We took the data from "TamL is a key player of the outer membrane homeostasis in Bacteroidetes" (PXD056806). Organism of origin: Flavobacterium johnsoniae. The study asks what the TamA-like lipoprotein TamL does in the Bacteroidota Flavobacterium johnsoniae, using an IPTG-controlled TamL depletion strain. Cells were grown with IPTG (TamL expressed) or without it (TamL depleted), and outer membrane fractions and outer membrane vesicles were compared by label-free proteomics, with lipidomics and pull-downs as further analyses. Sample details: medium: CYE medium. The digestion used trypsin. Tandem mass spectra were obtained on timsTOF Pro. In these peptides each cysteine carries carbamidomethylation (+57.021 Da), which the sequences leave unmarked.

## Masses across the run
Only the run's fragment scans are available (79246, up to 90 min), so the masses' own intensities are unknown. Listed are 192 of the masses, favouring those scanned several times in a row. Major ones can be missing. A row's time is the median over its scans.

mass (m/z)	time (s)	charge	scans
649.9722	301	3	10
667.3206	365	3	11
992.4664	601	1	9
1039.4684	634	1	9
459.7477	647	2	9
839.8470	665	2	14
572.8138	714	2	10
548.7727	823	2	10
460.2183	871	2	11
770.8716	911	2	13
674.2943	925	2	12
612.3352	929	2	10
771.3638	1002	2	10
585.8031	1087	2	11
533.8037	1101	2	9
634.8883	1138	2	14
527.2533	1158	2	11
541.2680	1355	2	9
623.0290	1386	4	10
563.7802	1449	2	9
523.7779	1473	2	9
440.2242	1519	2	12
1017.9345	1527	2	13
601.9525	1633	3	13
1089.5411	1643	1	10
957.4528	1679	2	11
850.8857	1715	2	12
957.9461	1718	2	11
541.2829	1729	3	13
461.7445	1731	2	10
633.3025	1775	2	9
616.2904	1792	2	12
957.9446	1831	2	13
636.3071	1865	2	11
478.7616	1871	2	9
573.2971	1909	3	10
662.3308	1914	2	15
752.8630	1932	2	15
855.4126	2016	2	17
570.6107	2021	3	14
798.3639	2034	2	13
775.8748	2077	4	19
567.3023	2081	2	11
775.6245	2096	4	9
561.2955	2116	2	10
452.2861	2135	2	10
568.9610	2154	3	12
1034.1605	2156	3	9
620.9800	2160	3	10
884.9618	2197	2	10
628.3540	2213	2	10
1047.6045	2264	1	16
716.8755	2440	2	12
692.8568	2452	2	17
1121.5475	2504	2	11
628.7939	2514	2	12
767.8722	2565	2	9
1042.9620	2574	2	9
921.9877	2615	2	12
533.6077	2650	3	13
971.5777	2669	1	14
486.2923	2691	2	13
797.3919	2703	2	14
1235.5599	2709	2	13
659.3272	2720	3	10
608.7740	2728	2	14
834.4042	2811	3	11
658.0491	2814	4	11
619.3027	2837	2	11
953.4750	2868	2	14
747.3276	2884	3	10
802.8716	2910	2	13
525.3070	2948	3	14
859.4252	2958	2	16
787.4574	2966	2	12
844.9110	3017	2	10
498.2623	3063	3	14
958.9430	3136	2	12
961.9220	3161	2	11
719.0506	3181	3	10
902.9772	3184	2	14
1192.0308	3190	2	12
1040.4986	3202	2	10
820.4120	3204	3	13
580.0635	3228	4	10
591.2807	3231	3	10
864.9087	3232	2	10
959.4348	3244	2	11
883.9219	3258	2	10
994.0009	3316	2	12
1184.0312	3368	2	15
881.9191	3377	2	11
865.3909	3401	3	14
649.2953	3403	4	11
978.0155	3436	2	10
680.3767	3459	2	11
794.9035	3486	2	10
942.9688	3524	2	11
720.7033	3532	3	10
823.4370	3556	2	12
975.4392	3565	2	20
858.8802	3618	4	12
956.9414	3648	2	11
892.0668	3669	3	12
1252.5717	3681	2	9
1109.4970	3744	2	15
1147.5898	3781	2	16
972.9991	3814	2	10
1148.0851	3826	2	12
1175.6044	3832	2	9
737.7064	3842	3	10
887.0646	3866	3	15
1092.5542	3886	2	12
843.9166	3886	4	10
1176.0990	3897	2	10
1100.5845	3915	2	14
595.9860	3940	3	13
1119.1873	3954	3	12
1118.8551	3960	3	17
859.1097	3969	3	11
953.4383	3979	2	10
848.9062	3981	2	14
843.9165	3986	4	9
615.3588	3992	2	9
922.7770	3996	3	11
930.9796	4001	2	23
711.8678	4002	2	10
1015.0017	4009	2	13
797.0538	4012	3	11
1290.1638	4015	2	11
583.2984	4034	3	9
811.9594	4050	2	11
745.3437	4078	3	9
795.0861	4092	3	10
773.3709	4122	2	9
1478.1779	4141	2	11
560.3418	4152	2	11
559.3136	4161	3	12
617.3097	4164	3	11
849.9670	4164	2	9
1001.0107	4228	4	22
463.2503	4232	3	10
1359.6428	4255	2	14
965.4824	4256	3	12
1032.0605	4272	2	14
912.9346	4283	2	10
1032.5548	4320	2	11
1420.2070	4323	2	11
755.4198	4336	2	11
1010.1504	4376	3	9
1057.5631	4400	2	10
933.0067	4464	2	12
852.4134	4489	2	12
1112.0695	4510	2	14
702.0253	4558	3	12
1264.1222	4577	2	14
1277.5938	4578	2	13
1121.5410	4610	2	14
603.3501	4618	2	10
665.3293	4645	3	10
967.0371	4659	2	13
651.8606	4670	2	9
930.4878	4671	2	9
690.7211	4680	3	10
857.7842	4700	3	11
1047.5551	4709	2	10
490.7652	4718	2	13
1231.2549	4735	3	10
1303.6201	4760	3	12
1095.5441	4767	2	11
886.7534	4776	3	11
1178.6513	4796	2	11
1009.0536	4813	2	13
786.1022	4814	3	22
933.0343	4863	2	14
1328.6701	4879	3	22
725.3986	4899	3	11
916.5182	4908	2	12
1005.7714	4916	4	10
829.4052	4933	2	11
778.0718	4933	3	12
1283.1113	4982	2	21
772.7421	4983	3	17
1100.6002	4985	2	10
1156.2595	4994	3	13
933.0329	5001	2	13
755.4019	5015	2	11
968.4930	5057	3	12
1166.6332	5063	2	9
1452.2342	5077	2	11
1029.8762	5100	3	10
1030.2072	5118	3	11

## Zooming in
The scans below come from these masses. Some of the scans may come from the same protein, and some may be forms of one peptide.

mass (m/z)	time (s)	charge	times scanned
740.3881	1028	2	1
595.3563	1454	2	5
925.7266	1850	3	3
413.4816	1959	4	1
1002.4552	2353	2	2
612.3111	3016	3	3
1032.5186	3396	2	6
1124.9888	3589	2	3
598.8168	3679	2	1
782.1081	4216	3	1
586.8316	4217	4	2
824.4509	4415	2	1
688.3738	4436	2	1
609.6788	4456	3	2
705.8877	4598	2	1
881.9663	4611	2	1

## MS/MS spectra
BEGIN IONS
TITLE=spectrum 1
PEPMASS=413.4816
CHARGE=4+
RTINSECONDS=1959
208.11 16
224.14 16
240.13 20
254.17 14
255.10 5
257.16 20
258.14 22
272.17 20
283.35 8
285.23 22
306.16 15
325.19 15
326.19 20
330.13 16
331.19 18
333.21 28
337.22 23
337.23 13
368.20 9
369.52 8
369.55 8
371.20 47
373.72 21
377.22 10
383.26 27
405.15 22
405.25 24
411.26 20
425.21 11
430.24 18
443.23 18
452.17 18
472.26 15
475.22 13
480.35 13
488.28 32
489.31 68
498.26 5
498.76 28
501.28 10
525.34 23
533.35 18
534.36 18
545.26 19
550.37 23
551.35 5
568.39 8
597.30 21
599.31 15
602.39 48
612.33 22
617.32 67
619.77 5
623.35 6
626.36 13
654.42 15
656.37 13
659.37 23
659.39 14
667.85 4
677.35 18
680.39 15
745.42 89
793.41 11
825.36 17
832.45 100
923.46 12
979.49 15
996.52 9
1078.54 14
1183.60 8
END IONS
ID: VKDVITYSKEEALR
Match confidence: fairly confident
Other candidates: n/a
What each peak is:
- y7, 832.45
- y6, 745.42
- y5, 617.32
- y4, 488.28
- internal EEA, 330.13
- b3-H2O, 325.19
- y5-H2O, 599.31
- y9-H2O, 1078.54
- y8 2+, 498.26

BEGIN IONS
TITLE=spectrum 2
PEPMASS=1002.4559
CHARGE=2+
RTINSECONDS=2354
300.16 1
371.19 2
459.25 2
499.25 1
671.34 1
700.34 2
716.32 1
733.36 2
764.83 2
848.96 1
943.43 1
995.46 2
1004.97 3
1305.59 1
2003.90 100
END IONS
ID: DLAAAQEQWEEDSKNNR
Match confidence: fairly confident
Other candidates: n/a
What each peak is:
- precursor, 2003.90
- b9-H2O, 995.46
- y6, 733.36
- b4, 371.19
- b3, 300.16
- y10, 1305.59
- y6-NH3, 716.32

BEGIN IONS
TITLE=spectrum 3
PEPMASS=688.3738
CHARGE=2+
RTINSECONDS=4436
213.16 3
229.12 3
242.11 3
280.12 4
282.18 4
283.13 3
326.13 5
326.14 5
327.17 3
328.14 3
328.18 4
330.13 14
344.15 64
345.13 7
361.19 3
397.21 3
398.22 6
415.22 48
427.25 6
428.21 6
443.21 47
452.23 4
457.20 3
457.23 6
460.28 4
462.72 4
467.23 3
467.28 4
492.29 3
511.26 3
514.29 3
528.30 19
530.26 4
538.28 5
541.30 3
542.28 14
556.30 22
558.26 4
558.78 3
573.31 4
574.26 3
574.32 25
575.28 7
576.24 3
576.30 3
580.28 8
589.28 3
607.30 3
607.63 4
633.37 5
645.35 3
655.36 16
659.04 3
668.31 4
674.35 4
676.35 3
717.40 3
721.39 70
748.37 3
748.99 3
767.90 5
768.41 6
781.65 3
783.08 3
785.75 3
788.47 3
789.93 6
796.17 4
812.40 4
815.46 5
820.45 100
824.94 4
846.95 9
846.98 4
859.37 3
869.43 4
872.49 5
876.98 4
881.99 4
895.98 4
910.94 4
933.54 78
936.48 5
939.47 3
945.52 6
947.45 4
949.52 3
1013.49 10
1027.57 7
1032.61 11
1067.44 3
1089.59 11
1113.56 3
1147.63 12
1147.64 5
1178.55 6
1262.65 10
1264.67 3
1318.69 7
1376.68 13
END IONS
ID: IDDVIVFNALEK
Match confidence: confident
Other candidates: n/a
What each peak is:
- y7, 820.45
- y8, 933.54
- y6, 721.39
- b3, 344.15
- a4, 415.22
- b4, 443.21
- y5, 574.32
- b5, 556.30
- a5, 528.30
- b6, 655.36
- internal DDV, 330.13
- y10, 1147.63
- y9, 1032.61
- y11, 1262.65
- internal NALE, 428.21
- internal DVIV, 427.25
- b3-H2O, 326.13
- b5-H2O, 538.28
- y4, 460.28
- y8 2+, 467.28
- internal VI, 213.16
- internal VFN, 361.19
- b2, 229.12

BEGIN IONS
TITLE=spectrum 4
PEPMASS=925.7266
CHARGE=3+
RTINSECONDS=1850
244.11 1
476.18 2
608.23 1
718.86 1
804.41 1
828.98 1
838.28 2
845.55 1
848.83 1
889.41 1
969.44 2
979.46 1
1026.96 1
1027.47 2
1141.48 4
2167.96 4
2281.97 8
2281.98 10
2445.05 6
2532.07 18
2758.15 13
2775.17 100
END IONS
ID: NESYNDDSGQDDSLKESSFNNPANK
Match confidence: fairly confident
Other candidates: n/a
What each peak is:
- precursor, 2775.17
- y23, 2532.07
- y21, 2281.98
- y22, 2445.05
- y21 2+, 1141.48
- y20, 2167.96
- y18 2+, 969.44
- y19 2+ iso1, 1027.47
- b4-H2O, 476.18
- b7, 838.28
- y19 2+, 1026.96
- y7, 804.41
- b5, 608.23

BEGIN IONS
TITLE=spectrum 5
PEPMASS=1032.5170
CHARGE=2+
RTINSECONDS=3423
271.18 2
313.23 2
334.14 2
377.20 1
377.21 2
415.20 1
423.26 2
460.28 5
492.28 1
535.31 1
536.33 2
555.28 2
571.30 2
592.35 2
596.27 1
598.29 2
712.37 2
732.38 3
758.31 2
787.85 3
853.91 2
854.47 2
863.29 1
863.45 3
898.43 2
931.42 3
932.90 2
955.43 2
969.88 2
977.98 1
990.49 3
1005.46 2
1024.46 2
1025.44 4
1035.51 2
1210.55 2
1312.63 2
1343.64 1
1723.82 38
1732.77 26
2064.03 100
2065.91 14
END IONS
ID: LVGAPPGYVGYEEGGQLTEK
Match confidence: fairly confident
Other candidates: n/a
What each peak is:
- y16, 1723.82
- y9, 990.49
- y7, 732.38
- y16-NH3 2+, 853.91
- b9, 854.47
- b7, 592.35
- y11, 1210.55
- b6, 535.31
- y3, 377.20
- internal PPGY, 415.20

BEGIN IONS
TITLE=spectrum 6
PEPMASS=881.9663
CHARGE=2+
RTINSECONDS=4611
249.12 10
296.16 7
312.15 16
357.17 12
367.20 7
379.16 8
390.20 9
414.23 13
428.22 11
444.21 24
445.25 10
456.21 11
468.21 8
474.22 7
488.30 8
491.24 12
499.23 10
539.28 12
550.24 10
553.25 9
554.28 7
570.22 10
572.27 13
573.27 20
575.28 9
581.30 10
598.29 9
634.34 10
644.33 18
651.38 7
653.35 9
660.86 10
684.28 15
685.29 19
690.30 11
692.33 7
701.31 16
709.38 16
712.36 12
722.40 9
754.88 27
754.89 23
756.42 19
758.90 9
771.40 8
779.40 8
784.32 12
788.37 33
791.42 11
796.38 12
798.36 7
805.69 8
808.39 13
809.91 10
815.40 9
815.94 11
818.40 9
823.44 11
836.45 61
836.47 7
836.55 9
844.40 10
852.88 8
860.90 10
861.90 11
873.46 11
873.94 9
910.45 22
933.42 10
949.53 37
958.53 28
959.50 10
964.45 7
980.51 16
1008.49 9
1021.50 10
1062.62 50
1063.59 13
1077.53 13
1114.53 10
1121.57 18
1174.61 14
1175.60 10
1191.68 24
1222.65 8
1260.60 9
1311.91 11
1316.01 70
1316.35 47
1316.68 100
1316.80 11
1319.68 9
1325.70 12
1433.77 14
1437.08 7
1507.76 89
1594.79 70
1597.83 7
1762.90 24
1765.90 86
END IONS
ID: DTINQEIINAYEVIK
Match confidence: confident
Other candidates: n/a
What each peak is:
- y7, 836.45
- y9, 1062.62
- y8, 949.53
- b4, 444.21
- y10, 1191.68
- b8-NH3, 910.45
- b3-H2O, 312.15
- b6, 701.31
- b6-NH3, 684.28
- y12, 1433.77
- b5, 572.27
- b7-H2O, 796.38
- y14-NH3 2+, 815.94
- precursor-NH3 2+, 873.46
- y5-NH3, 634.34
- y6, 722.40
- y4, 488.30
- y5, 651.38

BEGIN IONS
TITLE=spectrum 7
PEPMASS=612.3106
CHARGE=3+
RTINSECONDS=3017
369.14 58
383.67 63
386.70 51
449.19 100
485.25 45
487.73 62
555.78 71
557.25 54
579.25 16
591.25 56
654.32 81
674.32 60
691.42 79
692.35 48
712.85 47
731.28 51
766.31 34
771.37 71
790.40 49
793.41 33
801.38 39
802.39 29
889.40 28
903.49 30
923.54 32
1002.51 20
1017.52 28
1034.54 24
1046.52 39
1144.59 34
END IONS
ID: QRAETQSMIVLMNGEK
Match confidence: fairly confident
Other candidates: n/a
What each peak is:
- b14-H2O 2+, 771.37
- y6-NH3, 674.32
- y7-H2O 2+, 386.70
- y7, 790.40
- b4, 485.25
- b7, 801.38
- b10, 1144.59
- y8, 903.49
- y9-NH3, 1017.52
- y9, 1034.54

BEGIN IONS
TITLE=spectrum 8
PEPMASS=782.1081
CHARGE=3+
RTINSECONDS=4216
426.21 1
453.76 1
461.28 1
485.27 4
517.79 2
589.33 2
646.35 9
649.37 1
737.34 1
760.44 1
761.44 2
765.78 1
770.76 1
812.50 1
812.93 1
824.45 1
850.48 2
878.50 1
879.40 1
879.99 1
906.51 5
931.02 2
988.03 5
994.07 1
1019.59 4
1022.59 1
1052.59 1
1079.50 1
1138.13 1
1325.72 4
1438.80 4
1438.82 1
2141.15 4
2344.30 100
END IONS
ID: AGLKDPNKPIGSFIFLGQTGVGK
Match confidence: fairly confident
Other candidates: n/a
What each peak is:
- precursor, 2344.30
- y7, 646.35
- y19 2+, 988.03
- y9, 906.51
- b21, 2141.15
- y10, 1019.59
- b5, 485.27
- b13, 1325.72
- b14, 1438.80
- y6, 589.33
- b10 2+, 517.79
- b17 2+, 878.50
- y9 2+, 453.76
- b8, 824.45
- y5, 461.28

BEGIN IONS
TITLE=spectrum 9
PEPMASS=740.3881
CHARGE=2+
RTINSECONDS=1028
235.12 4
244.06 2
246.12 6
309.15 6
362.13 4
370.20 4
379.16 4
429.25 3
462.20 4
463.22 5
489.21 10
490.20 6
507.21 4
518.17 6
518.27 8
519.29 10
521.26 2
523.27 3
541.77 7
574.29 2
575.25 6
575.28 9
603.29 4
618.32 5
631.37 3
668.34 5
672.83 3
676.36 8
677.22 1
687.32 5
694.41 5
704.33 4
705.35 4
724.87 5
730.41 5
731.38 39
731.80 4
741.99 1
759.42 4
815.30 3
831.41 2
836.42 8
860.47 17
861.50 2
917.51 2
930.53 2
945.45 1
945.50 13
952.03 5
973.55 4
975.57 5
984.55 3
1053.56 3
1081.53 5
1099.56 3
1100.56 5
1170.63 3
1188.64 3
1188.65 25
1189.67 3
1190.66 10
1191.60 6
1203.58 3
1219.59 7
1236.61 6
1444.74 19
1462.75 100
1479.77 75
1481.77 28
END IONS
ID: QYSQLTQIHHPK
Match confidence: confident
Other candidates: n/a
What each peak is:
- precursor, 1479.77
- precursor-H2O 2+, 731.38
- y10, 1188.65
- y7, 860.47
- b4-H2O, 489.21
- y4, 518.27
- y11 2+, 676.36
- b9-NH3 2+, 541.77
- b10-NH3, 1219.59
- b4-NH3, 490.20
- b10, 1236.61
- b9-H2O, 1081.53
- b3, 379.16
- b6-NH3, 704.33
- b3-NH3, 362.13
- y8, 973.55
- y6, 759.42
- b4, 507.21
- b5-NH3, 603.29
- y10-H2O, 1170.63
- y5, 631.37
- b9, 1099.56
- b7-H2O, 831.41
- b8-NH3, 945.45

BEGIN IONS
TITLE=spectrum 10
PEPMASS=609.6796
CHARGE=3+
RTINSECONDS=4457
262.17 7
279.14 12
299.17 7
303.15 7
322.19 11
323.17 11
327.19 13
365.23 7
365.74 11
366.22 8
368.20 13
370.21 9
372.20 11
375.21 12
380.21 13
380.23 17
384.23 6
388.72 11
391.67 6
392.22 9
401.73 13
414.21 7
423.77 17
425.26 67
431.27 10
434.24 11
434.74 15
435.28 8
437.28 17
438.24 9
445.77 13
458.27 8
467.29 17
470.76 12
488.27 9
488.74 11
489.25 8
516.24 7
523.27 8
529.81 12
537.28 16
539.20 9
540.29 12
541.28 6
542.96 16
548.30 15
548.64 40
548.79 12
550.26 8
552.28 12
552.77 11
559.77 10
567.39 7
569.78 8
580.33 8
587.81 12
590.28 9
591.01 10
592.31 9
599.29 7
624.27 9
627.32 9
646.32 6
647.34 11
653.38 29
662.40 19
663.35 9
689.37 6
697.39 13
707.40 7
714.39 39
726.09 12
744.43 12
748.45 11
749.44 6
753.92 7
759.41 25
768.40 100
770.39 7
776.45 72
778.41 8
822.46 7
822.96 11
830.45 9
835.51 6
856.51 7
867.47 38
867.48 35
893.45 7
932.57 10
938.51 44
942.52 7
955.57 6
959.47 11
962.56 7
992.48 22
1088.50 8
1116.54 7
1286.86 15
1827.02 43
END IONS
ID: AIHILNNLAVDLDHLR
Match confidence: confident
Other candidates: n/a
What each peak is:
- y6, 768.40
- b7, 776.45
- y3, 425.26
- y8, 938.51
- precursor, 1827.02
- y7, 867.47
- y5, 653.38
- b7-NH3, 759.41
- b6, 662.40
- b7-NH3 2+, 380.21
- y5 2+, 327.19
- y13-H2O 2+, 744.43
- y4, 540.29
- y7 2+, 434.24
- b7 2+, 388.72
- b3, 322.19
- y4-NH3, 523.27
- b4, 435.28

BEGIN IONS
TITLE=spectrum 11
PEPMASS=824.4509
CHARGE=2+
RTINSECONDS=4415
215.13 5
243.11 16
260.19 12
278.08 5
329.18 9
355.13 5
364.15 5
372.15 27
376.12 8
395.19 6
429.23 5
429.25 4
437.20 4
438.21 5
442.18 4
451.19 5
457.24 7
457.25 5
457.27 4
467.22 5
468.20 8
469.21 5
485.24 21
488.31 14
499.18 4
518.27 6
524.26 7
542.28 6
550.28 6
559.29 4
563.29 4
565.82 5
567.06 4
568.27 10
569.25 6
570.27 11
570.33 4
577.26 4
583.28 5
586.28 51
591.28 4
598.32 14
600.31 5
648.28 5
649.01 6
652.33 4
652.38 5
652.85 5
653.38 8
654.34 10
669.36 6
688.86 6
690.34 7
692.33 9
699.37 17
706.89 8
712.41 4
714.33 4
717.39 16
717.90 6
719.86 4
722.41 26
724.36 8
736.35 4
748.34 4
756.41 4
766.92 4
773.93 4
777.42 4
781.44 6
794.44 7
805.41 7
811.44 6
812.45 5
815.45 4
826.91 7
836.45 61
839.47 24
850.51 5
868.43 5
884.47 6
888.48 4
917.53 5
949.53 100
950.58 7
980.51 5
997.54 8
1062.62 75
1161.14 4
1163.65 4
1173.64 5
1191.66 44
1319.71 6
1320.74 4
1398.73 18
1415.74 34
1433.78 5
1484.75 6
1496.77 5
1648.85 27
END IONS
Against scan 6, the neutral mass is about 115.03 Da lighter. The peaks in common include that scan's y4, y6, y7, y8, y9, y10 and y12. Shifted by that mass: scan 6's b4 to 329.18 (b3 here), b5 to 457.24 (b4 here), b6 to 586.28 (b5 here).
ID: TINQEIINAYEVIK
Match confidence: confident
Other candidates: n/a
What each peak is:
- y8, 949.53
- y9, 1062.62
- y7, 836.45
- b5, 586.28
- y10, 1191.66
- y12-H2O, 1415.74
- y6, 722.41
- internal INQE, 485.24
- b6, 699.37
- y12 2+, 717.39
- internal NQ, 243.11
- y4, 488.31
- y2, 260.19
- b5-H2O, 568.27
- b3, 329.18
- b9, 997.54
- b7-H2O, 794.44
- b4, 457.24
- y11, 1319.71
- b5-NH3, 569.25
- b13-NH3, 1484.75
- b7, 812.45
- b9-NH3, 980.51
- y10-H2O, 1173.64
- y12, 1433.78
- y13 2+, 773.93
- precursor-H2O 2+, 815.45

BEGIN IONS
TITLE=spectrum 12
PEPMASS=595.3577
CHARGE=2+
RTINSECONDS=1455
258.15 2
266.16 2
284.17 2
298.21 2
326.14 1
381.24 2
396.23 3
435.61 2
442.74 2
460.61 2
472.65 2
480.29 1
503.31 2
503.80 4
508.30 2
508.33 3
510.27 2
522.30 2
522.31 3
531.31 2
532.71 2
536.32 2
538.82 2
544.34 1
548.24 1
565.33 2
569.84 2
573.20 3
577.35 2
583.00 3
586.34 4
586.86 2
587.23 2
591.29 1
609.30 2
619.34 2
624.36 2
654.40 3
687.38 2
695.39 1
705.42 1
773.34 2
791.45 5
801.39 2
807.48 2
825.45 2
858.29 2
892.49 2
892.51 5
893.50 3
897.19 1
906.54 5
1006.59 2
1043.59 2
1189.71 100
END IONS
ID: LALTHSALVHK
Match confidence: confident
Other candidates: n/a
What each peak is:
- precursor, 1189.71
- y8, 892.51
- b9, 906.54
- y7, 791.45
- precursor-H2O 2+, 586.34
- y6, 654.40
- a5, 508.33
- y7 2+, 396.23
- y2, 284.17
- b10 2+, 522.30
- y10 2+, 538.82
- b10, 1043.59
- b4-H2O, 381.24
- b3, 298.21
- b5, 536.32
- b8, 807.48

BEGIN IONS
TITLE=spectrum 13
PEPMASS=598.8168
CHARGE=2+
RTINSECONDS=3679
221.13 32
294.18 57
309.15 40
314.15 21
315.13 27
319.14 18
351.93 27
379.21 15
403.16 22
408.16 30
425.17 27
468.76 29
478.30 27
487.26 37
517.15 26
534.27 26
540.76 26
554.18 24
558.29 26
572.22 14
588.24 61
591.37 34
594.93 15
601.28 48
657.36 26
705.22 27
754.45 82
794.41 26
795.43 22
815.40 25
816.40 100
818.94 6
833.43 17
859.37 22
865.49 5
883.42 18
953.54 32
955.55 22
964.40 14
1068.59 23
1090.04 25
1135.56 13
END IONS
ID: ENAQYLIAFK
Match confidence: confident
Other candidates: n/a
What each peak is:
- y6, 754.45
- b5-H2O, 588.24
- y2, 294.18
- y8, 953.54
- y8-NH3 2+, 468.76
- b3, 315.13
- b4-H2O, 425.17
- y4, 478.30
- b7-NH3, 815.40
- internal NAQ, 314.15
- y7-NH3, 865.49

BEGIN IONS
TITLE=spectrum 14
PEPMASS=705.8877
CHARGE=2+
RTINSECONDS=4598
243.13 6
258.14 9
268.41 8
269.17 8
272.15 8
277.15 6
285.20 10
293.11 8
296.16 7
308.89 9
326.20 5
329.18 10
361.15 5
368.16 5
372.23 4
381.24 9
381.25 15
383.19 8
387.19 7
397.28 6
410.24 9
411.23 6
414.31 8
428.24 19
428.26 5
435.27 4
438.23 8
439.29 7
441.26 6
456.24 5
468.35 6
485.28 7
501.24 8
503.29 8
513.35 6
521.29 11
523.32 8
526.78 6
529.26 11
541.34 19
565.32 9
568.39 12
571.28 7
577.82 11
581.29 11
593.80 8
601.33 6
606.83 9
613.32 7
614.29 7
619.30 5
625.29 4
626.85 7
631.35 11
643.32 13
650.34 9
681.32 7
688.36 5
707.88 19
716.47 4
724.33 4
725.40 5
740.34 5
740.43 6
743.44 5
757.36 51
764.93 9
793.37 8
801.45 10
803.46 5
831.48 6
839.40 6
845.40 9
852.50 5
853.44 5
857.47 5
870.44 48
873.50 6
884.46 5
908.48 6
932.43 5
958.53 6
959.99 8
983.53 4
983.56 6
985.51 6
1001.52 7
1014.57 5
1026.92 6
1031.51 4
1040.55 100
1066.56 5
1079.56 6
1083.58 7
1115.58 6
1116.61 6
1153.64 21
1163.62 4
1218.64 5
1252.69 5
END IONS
ID: SAVIGILNTFGYR
Match confidence: confident
Other candidates: n/a
What each peak is:
- y9, 1040.55
- y6, 757.36
- y7, 870.44
- y10, 1153.64
- b6, 541.34
- b5, 428.24
- y5, 643.32
- internal LNT, 329.18
- b5-H2O, 410.24
- b3, 258.14
- b6-H2O, 523.32
- y11 2+, 626.85
- internal IGIL, 397.28
- b12-H2O, 1218.64
- y6-NH3, 740.34
- y7-NH3, 853.44
- b9-NH3, 852.50
- y11, 1252.69
- y8, 983.53

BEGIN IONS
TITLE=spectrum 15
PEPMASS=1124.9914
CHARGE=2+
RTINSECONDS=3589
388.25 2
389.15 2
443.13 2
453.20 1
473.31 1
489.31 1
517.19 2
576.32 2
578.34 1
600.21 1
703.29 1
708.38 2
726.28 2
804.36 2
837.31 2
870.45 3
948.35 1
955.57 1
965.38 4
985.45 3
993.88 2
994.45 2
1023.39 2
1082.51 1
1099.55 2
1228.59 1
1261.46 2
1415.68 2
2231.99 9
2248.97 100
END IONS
ID: no confident match

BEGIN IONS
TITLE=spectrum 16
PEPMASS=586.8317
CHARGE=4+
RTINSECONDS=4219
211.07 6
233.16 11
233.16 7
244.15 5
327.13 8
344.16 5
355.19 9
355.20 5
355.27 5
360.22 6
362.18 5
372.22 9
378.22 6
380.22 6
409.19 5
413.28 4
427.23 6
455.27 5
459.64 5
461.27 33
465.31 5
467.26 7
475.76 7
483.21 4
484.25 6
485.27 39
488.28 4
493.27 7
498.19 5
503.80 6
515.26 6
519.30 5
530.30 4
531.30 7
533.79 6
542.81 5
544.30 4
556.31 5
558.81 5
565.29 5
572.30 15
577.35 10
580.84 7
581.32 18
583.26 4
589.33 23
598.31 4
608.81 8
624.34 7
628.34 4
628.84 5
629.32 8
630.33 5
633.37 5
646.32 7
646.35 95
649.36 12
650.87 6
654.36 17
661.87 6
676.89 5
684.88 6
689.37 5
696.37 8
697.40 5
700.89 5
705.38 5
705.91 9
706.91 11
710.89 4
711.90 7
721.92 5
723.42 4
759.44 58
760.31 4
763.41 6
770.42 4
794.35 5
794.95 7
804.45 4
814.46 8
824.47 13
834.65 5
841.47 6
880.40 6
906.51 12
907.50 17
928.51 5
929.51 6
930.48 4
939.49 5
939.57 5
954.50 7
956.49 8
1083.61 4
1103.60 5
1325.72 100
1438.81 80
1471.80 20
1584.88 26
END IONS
The same neutral mass as scan 8, in a different charge state and at about the same time. The peaks in common include scan 8's b5, b8, b13, b14, y5, y6, y7 and y9.
ID: AGLKDPNKPIGSFIFLGQTGVGK
Match confidence: fairly confident
Other candidates: n/a
What each peak is:
- b13, 1325.72
- y7, 646.35
- b14, 1438.81
- y8, 759.44
- b5, 485.27
- y5, 461.27
- y6, 589.33
- b12-NH3 2+, 581.32
- b13-H2O 2+, 654.36
- y6-NH3, 572.30
- b8, 824.47
- y9, 906.51
- y7-NH3, 629.32
- b7, 696.37
- internal DPN, 327.13
- b5-H2O, 467.26
- y4, 360.22
- b16-NH3 2+, 841.47
- y8 2+, 380.22
- internal GQTG, 344.16
- b6-NH3, 565.29
- internal PIGS, 355.20
- y7-H2O, 628.34
- b14-H2O 2+, 710.89

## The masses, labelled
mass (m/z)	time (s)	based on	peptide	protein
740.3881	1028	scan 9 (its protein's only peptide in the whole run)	QYSQLTQIHHPK	Glycosyltransferase involved in cell wall bisynthesis (A0A1M5HHV9) (rests on one peptide)
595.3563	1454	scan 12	LALTHSALVHK	rpmI
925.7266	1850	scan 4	NESYNDDSGQDDSLKESSFNNPANK	ATP-dependent Clp protease ATP-binding subunit ClpC (A0A1M5PDC3)
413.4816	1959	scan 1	VKDVITYSKEEALR	ATP-dependent Clp protease ATP-binding subunit ClpC (A0A1M5PDC3)
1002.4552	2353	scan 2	DLAAAQEQWEEDSKNNR	ATP-dependent Clp protease ATP-binding subunit ClpC (A0A1M5PDC3)
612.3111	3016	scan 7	QRAETQSMIVLMNGEK	L-threonylcarbamoyladenylate synthase (A0A1M5P792)
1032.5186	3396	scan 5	LVGAPPGYVGYEEGGQLTEK	ATP-dependent Clp protease ATP-binding subunit ClpC (A0A1M5PDC3)
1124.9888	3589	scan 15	unlabelled	-
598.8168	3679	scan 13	ENAQYLIAFK	Anti-sigma-factor antagonist (A5FF71)
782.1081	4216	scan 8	AGLKDPNKPIGSFIFLGQTGVGK	ATP-dependent Clp protease ATP-binding subunit ClpC (A0A1M5PDC3)
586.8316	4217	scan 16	AGLKDPNKPIGSFIFLGQTGVGK	ATP-dependent Clp protease ATP-binding subunit ClpC (A0A1M5PDC3)
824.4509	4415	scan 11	TINQEIINAYEVIK	L-threonylcarbamoyladenylate synthase (A0A1M5P792)
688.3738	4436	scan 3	IDDVIVFNALEK	ATP-dependent Clp protease ATP-binding subunit ClpC (A0A1M5PDC3)
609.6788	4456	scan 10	AIHILNNLAVDLDHLR	ATP-dependent Clp protease ATP-binding subunit ClpC (A0A1M5PDC3)
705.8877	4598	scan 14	SAVIGILNTFGYR	Drug resistance transporter, EmrB/QacA subfamily (A0A1M5J2Y9)
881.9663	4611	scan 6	DTINQEIINAYEVIK	L-threonylcarbamoyladenylate synthase (A0A1M5P792)

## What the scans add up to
- Scans 1, 2, 3, 4, 5, 8, 10 and 16: 7 peptides of ATP-dependent Clp protease ATP-binding subunit ClpC (SAMN05444388_105331, A0A1M5PDC3). These scans cover residues 9-22, 45-60, 159-183, 482-498, 559-581, 616-635 and 737-748 of its 848 residues.
- Scans 6, 7 and 11: 3 peptides of L-threonylcarbamoyladenylate synthase (SAMN05444388_105257, A0A1M5P792). These scans cover residues 2-16 and 49-64 of its 189 residues.